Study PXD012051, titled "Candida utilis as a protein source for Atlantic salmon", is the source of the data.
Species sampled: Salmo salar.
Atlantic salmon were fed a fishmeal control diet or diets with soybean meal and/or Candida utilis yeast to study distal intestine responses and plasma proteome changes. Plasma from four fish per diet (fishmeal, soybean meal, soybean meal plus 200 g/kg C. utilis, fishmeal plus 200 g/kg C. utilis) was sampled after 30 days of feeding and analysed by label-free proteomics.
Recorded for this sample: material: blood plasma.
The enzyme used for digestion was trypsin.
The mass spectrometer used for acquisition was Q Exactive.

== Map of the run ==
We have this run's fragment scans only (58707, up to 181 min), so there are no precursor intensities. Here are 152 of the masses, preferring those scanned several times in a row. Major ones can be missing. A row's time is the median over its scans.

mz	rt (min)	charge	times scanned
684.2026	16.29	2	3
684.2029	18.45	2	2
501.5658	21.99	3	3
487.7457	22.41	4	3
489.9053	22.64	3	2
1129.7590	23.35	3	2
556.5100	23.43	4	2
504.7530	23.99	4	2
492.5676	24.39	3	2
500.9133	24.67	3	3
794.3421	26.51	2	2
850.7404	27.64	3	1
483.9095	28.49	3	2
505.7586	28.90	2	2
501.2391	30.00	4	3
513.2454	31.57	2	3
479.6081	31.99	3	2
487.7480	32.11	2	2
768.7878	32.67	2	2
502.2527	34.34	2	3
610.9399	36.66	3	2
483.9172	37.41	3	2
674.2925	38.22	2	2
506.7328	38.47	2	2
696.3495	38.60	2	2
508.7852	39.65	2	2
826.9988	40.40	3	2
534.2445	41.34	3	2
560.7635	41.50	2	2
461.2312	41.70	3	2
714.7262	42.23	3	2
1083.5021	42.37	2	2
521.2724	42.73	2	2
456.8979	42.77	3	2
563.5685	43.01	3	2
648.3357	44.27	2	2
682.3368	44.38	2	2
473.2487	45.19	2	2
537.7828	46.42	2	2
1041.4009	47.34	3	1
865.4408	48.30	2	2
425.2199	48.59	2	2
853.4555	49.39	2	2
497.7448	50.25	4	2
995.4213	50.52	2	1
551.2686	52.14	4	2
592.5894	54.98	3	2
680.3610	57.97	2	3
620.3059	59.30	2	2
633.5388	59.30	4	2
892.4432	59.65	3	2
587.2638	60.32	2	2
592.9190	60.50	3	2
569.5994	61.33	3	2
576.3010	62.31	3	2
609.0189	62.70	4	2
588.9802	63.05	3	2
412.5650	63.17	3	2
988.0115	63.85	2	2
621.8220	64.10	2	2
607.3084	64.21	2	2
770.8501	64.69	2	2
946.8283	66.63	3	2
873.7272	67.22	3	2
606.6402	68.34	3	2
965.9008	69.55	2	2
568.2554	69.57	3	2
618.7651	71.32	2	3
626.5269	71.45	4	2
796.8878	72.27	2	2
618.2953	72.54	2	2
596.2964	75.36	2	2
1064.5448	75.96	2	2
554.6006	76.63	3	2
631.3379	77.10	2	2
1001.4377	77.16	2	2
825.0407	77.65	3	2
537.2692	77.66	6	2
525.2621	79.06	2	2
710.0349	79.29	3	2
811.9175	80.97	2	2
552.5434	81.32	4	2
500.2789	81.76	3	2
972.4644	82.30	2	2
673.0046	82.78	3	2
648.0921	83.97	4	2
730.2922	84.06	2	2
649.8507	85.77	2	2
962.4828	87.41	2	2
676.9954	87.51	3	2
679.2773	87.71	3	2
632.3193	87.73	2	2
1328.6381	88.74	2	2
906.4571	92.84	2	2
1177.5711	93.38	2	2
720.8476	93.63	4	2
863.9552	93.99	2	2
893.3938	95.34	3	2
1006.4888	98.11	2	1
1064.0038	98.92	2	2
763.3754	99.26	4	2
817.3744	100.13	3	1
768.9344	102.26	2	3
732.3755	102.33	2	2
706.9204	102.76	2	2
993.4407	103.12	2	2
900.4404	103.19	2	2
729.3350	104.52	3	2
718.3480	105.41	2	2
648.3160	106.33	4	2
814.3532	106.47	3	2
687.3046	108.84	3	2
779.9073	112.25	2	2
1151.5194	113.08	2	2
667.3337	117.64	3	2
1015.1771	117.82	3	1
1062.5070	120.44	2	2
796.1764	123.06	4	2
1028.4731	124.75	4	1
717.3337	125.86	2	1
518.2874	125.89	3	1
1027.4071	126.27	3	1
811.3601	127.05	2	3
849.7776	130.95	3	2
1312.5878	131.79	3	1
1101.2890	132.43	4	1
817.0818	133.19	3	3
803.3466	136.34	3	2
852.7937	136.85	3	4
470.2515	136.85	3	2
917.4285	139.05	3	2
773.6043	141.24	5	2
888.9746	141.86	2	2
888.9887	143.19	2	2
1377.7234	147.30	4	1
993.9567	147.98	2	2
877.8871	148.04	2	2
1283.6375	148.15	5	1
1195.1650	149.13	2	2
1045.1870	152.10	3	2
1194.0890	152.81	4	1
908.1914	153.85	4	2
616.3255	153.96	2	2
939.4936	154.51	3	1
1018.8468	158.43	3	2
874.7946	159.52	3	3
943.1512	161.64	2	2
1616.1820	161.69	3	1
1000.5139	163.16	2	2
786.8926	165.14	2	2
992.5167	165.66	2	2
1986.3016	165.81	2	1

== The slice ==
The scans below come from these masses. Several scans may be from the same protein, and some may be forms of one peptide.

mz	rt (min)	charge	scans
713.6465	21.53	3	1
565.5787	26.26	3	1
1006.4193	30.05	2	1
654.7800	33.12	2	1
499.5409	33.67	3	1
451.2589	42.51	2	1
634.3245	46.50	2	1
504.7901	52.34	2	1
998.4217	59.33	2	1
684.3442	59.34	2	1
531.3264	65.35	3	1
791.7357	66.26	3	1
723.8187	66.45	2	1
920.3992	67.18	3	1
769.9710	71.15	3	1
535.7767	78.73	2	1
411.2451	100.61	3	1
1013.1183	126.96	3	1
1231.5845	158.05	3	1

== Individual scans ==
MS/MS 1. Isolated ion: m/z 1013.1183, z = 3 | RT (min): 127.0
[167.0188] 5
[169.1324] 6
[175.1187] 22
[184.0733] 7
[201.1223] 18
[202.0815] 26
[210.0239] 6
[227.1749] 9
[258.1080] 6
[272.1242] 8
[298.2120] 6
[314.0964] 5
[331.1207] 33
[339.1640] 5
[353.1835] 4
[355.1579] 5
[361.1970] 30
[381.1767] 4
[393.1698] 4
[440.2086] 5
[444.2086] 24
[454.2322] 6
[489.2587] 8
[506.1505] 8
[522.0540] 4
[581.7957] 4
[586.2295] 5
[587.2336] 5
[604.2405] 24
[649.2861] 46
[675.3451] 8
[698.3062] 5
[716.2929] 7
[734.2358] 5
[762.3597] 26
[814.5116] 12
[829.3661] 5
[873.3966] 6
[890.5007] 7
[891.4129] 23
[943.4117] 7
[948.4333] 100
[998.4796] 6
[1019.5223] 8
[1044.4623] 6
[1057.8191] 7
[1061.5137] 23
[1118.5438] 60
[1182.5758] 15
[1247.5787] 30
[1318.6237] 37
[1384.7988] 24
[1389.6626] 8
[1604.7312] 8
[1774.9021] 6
Assigned peaks: y1 175.1187, y2 361.1970, y3 489.2587, y4 649.2861, y5 762.3597, y6 891.4129, y7 948.4333, y8 1061.5137, y9 1118.5438, y10 1247.5787, y11 1318.6237, y12 1389.6626, y14 1604.7312, b2 202.0815, b3 331.1207, b4 444.2086, b5 604.2405, y6-H2O 873.3966, b2-H2O 184.0733, b3-NH3 314.0964, b5-H2O 586.2295, int. LS 201.1223, int. AEG 258.1080, int. AAE 272.1242, int. SC[Carbamidomethyl]EE 506.1505, int. PLSC[Carbamidomethyl]EE 716.2929, b5-H2O 13C 587.2336
Candidates, best first:
#1 SNELC[Carbamidomethyl]PLSC[Carbamidomethyl]EELNTAAEGLGELC[Carbamidomethyl]QWR as its M+1 isotope [moderate]
#2 SNELC[Carbamidomethyl]PLSC[Carbamidomethyl]EELN[Deamidated]TAAEGLGELC[Carbamidomethyl]QWR [very weak]
A deamidated peptide is hard to tell from a heavier isotope of the unmodified one.
Protein: von Willebrand factor (vwf, A0ABM3CDC4)

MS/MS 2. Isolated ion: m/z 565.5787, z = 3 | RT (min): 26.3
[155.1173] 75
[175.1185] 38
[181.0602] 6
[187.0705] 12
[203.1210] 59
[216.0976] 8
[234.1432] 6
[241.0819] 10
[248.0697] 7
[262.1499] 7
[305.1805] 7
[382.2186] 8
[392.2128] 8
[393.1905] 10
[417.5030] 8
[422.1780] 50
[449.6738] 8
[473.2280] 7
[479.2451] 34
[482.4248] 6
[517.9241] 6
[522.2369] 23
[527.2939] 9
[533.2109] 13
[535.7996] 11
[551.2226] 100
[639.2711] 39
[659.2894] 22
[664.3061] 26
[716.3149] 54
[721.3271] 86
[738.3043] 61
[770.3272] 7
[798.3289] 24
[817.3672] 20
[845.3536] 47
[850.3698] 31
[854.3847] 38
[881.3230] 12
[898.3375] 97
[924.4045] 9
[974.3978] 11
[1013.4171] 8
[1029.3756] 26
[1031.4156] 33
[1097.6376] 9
Assigned peaks: y1 175.1185, y2 262.1499, y3 422.1780, y4 551.2226, y5 664.3061, y6 721.3271, y7 850.3698, b4 473.2280, b6 659.2894, b7 716.3149, b8 845.3536, b9 974.3978, b10 1031.4156, y4-H2O 533.2109, int. EG 187.0705, int. C[Carbamidomethyl]S 248.0697
Candidates, best first:
#1 RVGC[Carbamidomethyl]EGGEEGLEC[Carbamidomethyl]SR [very strong]
Protein: von Willebrand factor (vwf, A0ABM3CDC4)

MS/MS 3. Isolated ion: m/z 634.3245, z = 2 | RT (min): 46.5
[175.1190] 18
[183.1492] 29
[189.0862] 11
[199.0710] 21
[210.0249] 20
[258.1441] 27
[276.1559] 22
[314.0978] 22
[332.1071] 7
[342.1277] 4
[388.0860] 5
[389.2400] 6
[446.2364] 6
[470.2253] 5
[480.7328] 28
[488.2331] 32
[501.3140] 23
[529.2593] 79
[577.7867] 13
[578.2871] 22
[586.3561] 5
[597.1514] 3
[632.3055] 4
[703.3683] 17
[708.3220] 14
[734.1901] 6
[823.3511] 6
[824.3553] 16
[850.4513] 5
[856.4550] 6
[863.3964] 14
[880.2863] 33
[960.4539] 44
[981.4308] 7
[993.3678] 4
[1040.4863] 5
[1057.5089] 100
Assigned peaks: y1 175.1190, y4 501.3140, y6 703.3683, y7 863.3964, y8 960.4539, y8^2+ 480.7328, y9 1057.5089, y9^2+ 529.2593, y10^2+ 577.7867, y9-NH3 1040.4863, a2 183.1492
Candidates, best first:
#1 LPPPC[Carbamidomethyl]SDNIVR [very strong]
Protein: von Willebrand factor (vwf, A0ABM3CDC4)

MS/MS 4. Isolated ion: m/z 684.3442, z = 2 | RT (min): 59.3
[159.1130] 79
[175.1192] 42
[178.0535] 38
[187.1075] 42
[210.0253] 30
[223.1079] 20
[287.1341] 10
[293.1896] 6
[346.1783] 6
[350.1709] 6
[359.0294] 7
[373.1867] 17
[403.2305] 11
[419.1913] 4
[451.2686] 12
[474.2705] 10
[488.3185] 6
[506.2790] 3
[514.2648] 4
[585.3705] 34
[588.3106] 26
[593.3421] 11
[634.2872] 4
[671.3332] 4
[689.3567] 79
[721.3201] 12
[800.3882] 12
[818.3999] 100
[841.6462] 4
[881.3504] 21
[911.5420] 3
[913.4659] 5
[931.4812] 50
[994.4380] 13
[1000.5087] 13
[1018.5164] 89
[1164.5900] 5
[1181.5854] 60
Assigned peaks: y1 175.1192, y3 403.2305, y4 474.2705, y5 588.3106, y6 689.3567, y7 818.3999, y8 931.4812, y9 1018.5164, y10 1181.5854, b2 187.1075, b3 350.1709, y2-NH3 287.1341, y7-H2O 800.3882, y8-H2O 913.4659, y9-H2O 1000.5087, b4-H2O 419.1913, a2 159.1130
Candidates, best first:
#1 SVYSLETNAVER [very strong]
Protein: von Willebrand factor (vwf, A0ABM3CDC4)

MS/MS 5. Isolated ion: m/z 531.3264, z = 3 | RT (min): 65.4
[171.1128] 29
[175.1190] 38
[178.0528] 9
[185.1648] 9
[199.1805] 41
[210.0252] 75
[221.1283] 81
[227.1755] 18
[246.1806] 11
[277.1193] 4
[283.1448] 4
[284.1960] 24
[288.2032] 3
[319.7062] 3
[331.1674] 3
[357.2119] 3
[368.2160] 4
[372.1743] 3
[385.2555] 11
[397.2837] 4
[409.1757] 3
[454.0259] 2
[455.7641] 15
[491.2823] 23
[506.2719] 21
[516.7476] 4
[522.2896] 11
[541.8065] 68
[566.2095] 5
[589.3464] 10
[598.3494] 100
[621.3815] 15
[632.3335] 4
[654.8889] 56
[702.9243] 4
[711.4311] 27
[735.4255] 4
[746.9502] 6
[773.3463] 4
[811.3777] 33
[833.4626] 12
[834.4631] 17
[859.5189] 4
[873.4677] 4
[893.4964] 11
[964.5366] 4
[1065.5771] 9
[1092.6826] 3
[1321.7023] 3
Assigned peaks: y1 175.1190, y2 288.2032, y3 385.2555, y5^2+ 319.7062, y8^2+ 455.7641, y9^2+ 491.2823, y10^2+ 541.8065, y11^2+ 598.3494, y12^2+ 654.8889, y13^2+ 711.4311, y14^2+ 746.9502, b2 171.1128, b3 284.1960, b4 397.2837, y5-NH3 621.3815, y6-NH3 735.4255, y6-NH3^2+ 368.2160, y8-NH3 893.4964, y9-NH3 964.5366, y10-NH3 1065.5771, y11-H2O^2+ 589.3464, y13-NH3^2+ 702.9243, int. II-CO 199.1805, int. II 227.1755
Candidates, best first:
#1 VAIILTASANPRPLR [very strong]
Protein: von Willebrand factor (vwf, A0ABM3CDC4)

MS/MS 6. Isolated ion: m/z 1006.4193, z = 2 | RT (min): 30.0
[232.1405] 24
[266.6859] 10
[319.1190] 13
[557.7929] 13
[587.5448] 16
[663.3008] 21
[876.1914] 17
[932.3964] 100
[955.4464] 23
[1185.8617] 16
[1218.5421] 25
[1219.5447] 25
Assigned peaks: y2 232.1405, y6 663.3008, y9 932.3964, y12 1218.5421, y12 13C 1219.5447
Candidates, best first:
#1 TSC[Carbamidomethyl]VETDGQTPGDSQTDGR as its M+1 isotope [weak]
Protein: von Willebrand factor (vwf, A0ABM3CDC4), if the peptide is right

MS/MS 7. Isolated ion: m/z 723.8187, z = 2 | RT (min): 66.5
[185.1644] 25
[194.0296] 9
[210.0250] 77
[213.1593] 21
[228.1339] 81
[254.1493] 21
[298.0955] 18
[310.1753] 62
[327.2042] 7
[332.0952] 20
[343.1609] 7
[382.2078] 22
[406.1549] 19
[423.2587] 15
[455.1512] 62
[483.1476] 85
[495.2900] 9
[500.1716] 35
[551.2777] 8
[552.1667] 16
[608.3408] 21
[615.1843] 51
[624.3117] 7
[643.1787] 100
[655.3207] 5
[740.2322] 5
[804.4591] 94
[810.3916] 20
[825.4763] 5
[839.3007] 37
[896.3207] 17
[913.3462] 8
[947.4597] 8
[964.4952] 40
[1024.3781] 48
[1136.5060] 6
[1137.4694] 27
Assigned peaks: y2 310.1753, y3 423.2587, y5 608.3408, y7 804.4591, y8 964.4952, y9^2+ 551.2777, b4 483.1476, b5 643.1787, b6 740.2322, b7 839.3007, b8 896.3207, b9 1024.3781, b10 1137.4694, y8-NH3 947.4597, a4 455.1512, a5 615.1843, int. PVG 254.1493, int. HC[Carbamidomethyl] 298.0955, int. PVGQ 382.2078, int. PVGQL 495.2900, int. AMHC[Carbamidomethyl] 500.1716
Candidates, best first:
#1 C[Pyro-carbamidomethyl]AMHC[Carbamidomethyl]PVGQLYK [moderate]
Protein: von Willebrand factor (vwf, A0ABM3CDC4), if the peptide is right

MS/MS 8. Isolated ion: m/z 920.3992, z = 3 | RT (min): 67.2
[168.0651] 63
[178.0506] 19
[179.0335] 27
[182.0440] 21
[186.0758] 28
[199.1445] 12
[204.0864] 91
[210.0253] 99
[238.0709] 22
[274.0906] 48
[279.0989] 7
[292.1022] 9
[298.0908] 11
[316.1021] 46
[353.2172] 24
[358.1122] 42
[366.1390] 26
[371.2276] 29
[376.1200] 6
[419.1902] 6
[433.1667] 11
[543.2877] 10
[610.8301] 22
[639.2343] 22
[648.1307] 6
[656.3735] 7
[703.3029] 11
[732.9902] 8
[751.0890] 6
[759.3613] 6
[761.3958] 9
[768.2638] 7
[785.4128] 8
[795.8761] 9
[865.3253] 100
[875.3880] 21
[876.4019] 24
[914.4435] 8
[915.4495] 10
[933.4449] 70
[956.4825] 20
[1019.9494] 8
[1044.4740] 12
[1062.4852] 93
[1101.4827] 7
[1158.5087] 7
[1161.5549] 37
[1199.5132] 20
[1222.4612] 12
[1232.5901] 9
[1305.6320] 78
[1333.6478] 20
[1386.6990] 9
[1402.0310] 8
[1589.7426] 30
Assigned peaks: y5 639.2343, y6 768.2638, y7 865.3253, y7^2+ 433.1667, y10 1222.4612, b7 875.3880, b9 1101.4827, b10 1158.5087, b12-NH3^2+ 703.3029, b13-H2O^2+ 759.3613
Candidates, best first:
#1 RISC[Carbamidomethyl]PTC[Carbamidomethyl]PEGYTLEEVPESC[Carbamidomethyl]C[Carbamidomethyl]GR as its M+2 isotope [strong]
Protein: von Willebrand factor (vwf, A0ABM3CDC4)

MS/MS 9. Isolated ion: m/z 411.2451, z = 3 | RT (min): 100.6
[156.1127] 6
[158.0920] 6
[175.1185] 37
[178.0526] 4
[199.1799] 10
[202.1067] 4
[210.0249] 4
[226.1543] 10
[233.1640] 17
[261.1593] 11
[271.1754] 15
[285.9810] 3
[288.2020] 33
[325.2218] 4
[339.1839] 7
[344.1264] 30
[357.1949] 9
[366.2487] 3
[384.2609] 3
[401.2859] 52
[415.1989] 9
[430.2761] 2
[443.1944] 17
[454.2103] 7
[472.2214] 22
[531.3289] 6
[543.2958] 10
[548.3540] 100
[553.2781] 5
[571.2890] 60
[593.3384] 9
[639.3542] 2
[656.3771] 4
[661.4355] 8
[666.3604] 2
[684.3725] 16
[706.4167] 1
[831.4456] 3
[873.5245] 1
Assigned peaks: y1 175.1185, y2 288.2020, y3 401.2859, y4 548.3540, y5 661.4355, b2 226.1543, b3 357.1949, b4 472.2214, b5 571.2890, b6 684.3725, b7 831.4456, y1-NH3 158.0920, y2-NH3 271.1754, y3-NH3 384.2609, y4-NH3 531.3289, b3-H2O 339.1839, b4-H2O 454.2103, b5-H2O 553.2781, b6-H2O 666.3604, a5 543.2958, a6 656.3771, int. LF-CO 233.1640, int. LF 261.1593, int. PMD 344.1264, int. PMDV 443.1944
Candidates, best first:
#1 KPMDVLFLLR [very strong]
Protein: von Willebrand factor (vwf, A0ABM3CDC4)

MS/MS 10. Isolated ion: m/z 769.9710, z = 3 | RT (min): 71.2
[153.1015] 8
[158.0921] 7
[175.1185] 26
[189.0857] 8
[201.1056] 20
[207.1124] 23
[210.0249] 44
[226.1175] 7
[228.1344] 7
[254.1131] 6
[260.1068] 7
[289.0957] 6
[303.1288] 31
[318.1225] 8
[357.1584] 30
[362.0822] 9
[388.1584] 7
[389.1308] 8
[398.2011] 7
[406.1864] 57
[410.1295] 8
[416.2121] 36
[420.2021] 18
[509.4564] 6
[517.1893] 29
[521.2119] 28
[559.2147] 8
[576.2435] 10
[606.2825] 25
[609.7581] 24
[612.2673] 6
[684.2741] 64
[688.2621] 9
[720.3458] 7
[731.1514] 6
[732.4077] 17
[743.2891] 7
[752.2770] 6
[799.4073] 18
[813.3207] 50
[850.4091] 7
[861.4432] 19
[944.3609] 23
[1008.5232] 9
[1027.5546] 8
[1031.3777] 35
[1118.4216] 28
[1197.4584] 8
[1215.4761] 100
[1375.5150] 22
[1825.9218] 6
Assigned peaks: y1 175.1185, y3 406.1864, y4 521.2119, y5 684.2741, y6 813.3207, y7 944.3609, y8 1031.3777, y9 1118.4216, y10 1215.4761, y11 1375.5150, y11^2+ 688.2621, y12^2+ 752.2770, b2 189.0857, b3 303.1288, b4 416.2121, b5 576.2435, y1-NH3 158.0921, y2-NH3 318.1225, y10-H2O 1197.4584, y12-H2O^2+ 743.2891, b4-H2O 398.2011, b5-NH3 559.2147, int. NL 228.1344, int. MQ 260.1068, int. QC[Carbamidomethyl] 289.0957, int. PMQ 357.1584, int. C[Carbamidomethyl]PM 389.1308, int. C[Carbamidomethyl]PMQ 517.1893
Candidates, best first:
#1 STNLC[Carbamidomethyl]PMQC[Carbamidomethyl]PSSMEYDAC[Carbamidomethyl]R as its M+1 isotope [very strong]
Protein: von Willebrand factor (vwf, A0ABM3CDC4)

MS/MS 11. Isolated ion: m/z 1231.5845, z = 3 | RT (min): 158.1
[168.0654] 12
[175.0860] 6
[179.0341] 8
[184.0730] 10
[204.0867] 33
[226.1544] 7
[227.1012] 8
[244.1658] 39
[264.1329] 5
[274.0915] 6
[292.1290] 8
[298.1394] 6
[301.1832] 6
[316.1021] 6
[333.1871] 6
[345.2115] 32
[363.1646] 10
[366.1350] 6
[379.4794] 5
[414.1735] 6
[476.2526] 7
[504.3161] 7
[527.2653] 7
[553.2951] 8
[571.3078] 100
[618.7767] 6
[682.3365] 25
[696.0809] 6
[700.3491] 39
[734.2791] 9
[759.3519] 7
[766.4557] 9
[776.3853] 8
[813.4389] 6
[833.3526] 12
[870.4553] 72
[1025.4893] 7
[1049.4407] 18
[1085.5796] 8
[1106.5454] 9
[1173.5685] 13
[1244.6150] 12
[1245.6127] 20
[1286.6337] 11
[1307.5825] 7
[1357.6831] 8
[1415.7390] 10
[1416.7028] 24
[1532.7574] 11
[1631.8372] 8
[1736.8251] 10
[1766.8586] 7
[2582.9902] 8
Assigned peaks: y2 244.1658, y3 345.2115, y5 571.3078, y6 700.3491, y7 813.4389, y8 870.4553, y11 1244.6150, y12 1357.6831, y15 1736.8251, b3 363.1646, b4 476.2526, b7 776.3853, y2-H2O 226.1544, y5-H2O 553.2951, y6-H2O 682.3365, int. EP 227.1012, int. YQ-CO 264.1329, int. YQ 292.1290, y11 13C 1245.6127
Candidates, best first:
#1 AYQLNSVSELPDNFM[Oxidation]EVTDYLC[Carbamidomethyl]TLGLEPETPK as its M+3 isotope [moderate]
Protein: von Willebrand factor (vwf, A0ABM3CDC4), if the peptide is right

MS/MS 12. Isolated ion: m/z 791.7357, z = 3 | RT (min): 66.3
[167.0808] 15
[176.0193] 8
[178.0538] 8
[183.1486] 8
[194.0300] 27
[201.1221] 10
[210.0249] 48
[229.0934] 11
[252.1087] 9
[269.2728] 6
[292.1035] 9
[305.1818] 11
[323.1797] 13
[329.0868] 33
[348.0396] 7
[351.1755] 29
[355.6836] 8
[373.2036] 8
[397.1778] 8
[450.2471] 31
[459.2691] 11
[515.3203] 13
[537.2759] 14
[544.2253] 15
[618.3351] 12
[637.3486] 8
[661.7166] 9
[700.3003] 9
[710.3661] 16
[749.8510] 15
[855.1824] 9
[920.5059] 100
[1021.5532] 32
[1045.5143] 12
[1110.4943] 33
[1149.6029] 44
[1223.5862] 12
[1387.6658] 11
Assigned peaks: y4 459.2691, y6 710.3661, y6^2+ 355.6836, y8 920.5059, y9 1021.5532, y10 1149.6029, b3 252.1087, b4 351.1755, b5 450.2471, b6 537.2759, b11 1110.4943, b12 1223.5862, b7-H2O 618.3351, a4 323.1797, int. NN 229.0934
Candidates, best first:
#1 HGGVVSVNNMDIQTPLNHGNLR as its M+1 isotope [strong]
Protein: von Willebrand factor (vwf, A0ABM3CDC4)

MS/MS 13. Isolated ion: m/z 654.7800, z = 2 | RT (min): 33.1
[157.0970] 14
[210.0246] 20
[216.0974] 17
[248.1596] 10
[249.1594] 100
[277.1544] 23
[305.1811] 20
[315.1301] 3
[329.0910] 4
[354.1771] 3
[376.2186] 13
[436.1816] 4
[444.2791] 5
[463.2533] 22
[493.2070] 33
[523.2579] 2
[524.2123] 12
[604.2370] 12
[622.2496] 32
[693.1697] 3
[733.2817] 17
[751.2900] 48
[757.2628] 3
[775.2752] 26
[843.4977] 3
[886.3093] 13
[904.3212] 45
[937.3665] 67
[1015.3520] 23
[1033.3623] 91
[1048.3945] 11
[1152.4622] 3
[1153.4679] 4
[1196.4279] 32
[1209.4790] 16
Assigned peaks: y3 436.1816, y4 493.2070, y5 622.2496, y6 751.2900, y7 937.3665, y9 1152.4622, y10 1209.4790, b2 157.0970, y5-H2O 604.2370, y6-H2O 733.2817, y8-NH3 1048.3945, y8-H2O^2+ 524.2123, b4-H2O 354.1771, y9 13C 1153.4679
Candidates, best first:
#1 VGSQWEEGC[Carbamidomethyl]EK [very strong]
Protein: von Willebrand factor (vwf, A0ABM3CDC4)

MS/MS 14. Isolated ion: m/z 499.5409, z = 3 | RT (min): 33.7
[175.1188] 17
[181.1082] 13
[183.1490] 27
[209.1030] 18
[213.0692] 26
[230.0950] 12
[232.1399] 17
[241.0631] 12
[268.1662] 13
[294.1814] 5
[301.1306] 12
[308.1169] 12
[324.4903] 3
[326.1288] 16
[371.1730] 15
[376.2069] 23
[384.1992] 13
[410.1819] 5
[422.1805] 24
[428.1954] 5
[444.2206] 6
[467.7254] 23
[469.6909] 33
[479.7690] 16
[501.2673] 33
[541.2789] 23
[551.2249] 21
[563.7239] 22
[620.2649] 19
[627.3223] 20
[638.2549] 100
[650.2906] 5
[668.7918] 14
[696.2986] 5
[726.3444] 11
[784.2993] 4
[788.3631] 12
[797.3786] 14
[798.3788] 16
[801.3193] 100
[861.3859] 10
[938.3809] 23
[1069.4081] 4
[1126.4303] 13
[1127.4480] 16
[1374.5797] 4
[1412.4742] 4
Assigned peaks: y1 175.1188, y3 422.1805, y4 551.2249, y5 638.2549, y6 801.3193, y7 938.3809, y7^2+ 469.6909, y8 1069.4081, y9 1126.4303, y9^2+ 563.7239, y10^2+ 620.2649, y11^2+ 668.7918, b3 371.1730, b4 428.1954, b6 696.2986, y6-NH3 784.2993, b4-H2O 410.1819, a2 230.0950, int. PIG 268.1662, int. HY 301.1306, int. GMH 326.1288
Candidates, best first:
#1 C[Carbamidomethyl]PIGMHYSEC[Carbamidomethyl]SR [very strong]
Protein: von Willebrand factor (vwf, A0ABM3CDC4)

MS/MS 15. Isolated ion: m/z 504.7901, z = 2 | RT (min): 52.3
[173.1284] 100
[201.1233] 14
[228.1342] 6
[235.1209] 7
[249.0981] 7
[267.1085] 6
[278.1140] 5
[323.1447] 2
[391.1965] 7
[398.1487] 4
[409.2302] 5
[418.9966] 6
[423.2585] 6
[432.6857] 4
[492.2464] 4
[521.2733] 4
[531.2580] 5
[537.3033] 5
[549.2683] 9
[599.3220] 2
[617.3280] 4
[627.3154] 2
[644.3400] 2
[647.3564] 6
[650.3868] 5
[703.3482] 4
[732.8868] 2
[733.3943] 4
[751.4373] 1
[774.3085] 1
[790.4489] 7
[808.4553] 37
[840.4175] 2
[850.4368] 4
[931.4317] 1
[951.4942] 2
Assigned peaks: y3 423.2585, y4 537.3033, y5 650.3868, y6 751.4373, y7 808.4553, b2 201.1233, y7-H2O 790.4489, a2 173.1284, int. LN 228.1342, int. NY 278.1140, int. LNY 391.1965, int. TLNY 492.2464
Candidates, best first:
#1 TVGTLNYIK [very strong]
Protein: von Willebrand factor (vwf, A0ABM3CDC4)

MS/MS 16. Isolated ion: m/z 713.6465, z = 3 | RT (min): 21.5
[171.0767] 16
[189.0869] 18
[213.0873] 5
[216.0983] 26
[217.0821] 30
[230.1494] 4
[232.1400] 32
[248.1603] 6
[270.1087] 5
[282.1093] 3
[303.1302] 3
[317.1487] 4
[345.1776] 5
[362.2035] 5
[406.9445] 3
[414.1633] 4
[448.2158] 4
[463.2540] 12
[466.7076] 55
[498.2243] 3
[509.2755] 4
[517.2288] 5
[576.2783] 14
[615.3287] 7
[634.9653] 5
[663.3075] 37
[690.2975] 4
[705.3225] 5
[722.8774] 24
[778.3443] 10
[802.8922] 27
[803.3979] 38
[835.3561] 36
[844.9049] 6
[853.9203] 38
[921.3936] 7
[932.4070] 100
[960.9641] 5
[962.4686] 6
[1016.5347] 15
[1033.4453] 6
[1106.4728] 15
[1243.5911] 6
Assigned peaks: y2 232.1400, y4 448.2158, y6 663.3075, y7 778.3443, y8 835.3561, y9 932.4070, y9^2+ 466.7076, y10 1033.4453, y10^2+ 517.2288, b2 230.1494, b5 576.2783, b6 705.3225, b8 921.3936, b10 1106.4728, y4-NH3^2+ 216.0983, int. TS-H2O 171.0767, int. TS 189.0869, int. TD 217.0821, int. PGD 270.1087
Candidates, best first:
#1 KTSC[Carbamidomethyl]VETDGQTPGDSQTDGR [very strong]
Protein: von Willebrand factor (vwf, A0ABM3CDC4)

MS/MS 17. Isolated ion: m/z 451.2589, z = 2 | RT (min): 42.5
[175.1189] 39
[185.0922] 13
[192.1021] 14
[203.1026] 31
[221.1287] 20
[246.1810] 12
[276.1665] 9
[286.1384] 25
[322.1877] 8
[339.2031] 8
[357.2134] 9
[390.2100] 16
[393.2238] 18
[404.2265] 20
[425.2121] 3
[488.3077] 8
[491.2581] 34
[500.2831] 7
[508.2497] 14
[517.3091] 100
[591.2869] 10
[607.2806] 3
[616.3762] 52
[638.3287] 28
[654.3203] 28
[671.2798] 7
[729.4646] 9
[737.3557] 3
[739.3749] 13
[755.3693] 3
Assigned peaks: y1 175.1189, y2 276.1665, y3 404.2265, y4 517.3091, y5 616.3762, y6 729.4646, b3 286.1384, y4-NH3 500.2831
Candidates, best first:
#1 GDLVLQTR [very strong]
Protein: von Willebrand factor (vwf, A0ABM3CDC4)

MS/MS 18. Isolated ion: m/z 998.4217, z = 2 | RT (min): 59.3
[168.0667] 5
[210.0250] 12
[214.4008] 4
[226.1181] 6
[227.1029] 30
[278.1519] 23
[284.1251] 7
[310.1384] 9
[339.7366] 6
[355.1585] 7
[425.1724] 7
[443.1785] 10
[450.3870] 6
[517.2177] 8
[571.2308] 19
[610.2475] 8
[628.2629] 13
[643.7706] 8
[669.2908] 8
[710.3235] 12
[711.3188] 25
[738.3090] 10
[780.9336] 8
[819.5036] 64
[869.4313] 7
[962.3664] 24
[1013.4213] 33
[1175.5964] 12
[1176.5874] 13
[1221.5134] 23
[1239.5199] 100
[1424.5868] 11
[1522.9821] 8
Assigned peaks: y2 278.1519, y5 669.2908, y9 1013.4213, y11 1239.5199, y13 1424.5868, b3 226.1181, b4 355.1585, b6 571.2308, b7 628.2629, y11-H2O 1221.5134, b7-H2O 610.2475, b8-H2O 738.3090, int. PE 227.1029, int. GPE 284.1251, int. PETD 443.1785
Candidates, best first:
#1 AGPETDGQPEGGTEFEDMK as its M+1 isotope [strong]
Protein: von Willebrand factor (vwf, A0ABM3CDC4)

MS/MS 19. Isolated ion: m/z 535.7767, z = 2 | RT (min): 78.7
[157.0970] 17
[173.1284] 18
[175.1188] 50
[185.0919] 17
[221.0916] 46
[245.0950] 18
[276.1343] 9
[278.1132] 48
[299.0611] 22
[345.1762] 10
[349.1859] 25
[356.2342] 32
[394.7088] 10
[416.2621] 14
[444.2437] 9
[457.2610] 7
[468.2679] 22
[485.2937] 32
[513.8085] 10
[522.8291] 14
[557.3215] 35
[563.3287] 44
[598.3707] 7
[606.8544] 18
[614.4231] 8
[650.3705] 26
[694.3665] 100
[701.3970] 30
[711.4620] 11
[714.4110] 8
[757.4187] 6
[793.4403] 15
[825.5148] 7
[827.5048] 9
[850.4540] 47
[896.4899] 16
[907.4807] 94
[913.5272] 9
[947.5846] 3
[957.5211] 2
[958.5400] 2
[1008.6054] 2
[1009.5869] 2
Assigned peaks: y1 175.1188, y3 416.2621, y4 563.3287, y5 694.3665, y6 793.4403, y7 850.4540, y8 907.4807, b2 221.0916, b3 278.1132, int. GV 157.0970, int. FQ 276.1343
Candidates, best first:
#1 YGGVMFQLR [very strong]
Protein: von Willebrand factor (vwf, A0ABM3CDC4)

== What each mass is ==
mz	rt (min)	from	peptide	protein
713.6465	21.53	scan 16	KTSC[Carbamidomethyl]VETDGQTPGDSQTDGR	vwf
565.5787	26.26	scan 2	RVGC[Carbamidomethyl]EGGEEGLEC[Carbamidomethyl]SR	vwf
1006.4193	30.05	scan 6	TSC[Carbamidomethyl]VETDGQTPGDSQTDGR as its M+1 isotope (uncertain)	vwf, if the peptide is right
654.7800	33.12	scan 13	VGSQWEEGC[Carbamidomethyl]EK	vwf
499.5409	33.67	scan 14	C[Carbamidomethyl]PIGMHYSEC[Carbamidomethyl]SR	vwf
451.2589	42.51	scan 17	GDLVLQTR	vwf
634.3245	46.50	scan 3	LPPPC[Carbamidomethyl]SDNIVR	vwf
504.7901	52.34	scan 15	TVGTLNYIK	vwf
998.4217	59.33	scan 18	AGPETDGQPEGGTEFEDMK as its M+1 isotope	vwf
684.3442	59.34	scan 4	SVYSLETNAVER	vwf
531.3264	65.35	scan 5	VAIILTASANPRPLR	vwf
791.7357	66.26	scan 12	HGGVVSVNNMDIQTPLNHGNLR as its M+1 isotope	vwf
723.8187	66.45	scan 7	C[Pyro-carbamidomethyl]AMHC[Carbamidomethyl]PVGQLYK (uncertain)	vwf, if the peptide is right
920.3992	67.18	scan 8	RISC[Carbamidomethyl]PTC[Carbamidomethyl]PEGYTLEEVPESC[Carbamidomethyl]C[Carbamidomethyl]GR as its M+2 isotope	vwf
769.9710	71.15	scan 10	STNLC[Carbamidomethyl]PMQC[Carbamidomethyl]PSSMEYDAC[Carbamidomethyl]R as its M+1 isotope	vwf
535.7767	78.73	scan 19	YGGVMFQLR	vwf
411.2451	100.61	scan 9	KPMDVLFLLR	vwf
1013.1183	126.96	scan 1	SNELC[Carbamidomethyl]PLSC[Carbamidomethyl]EELNTAAEGLGELC[Carbamidomethyl]QWR as its M+1 isotope (uncertain)	vwf
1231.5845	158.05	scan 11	AYQLNSVSELPDNFM[Oxidation]EVTDYLC[Carbamidomethyl]TLGLEPETPK as its M+3 isotope (uncertain)	vwf, if the peptide is right

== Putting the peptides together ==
- Scans 1, 2, 3, 4, 5, 8, 9, 10, 12, 13, 14, 15, 16, 17, 18 and 19: 16 peptides of von Willebrand factor (vwf, A0ABM3CDC4). These scans cover residues 294-305, 459-480, 775-789, 1036-1046, 1116-1141, 1370-1384, 1736-1745, 1750-1768, 2108-2116, 2259-2277, 2516-2526, 2572-2591, 2700-2722, 2761-2768, 2806-2814 and 2837-2848 of its 2891 residues. Scans 6, 7 and 11 may belong here too.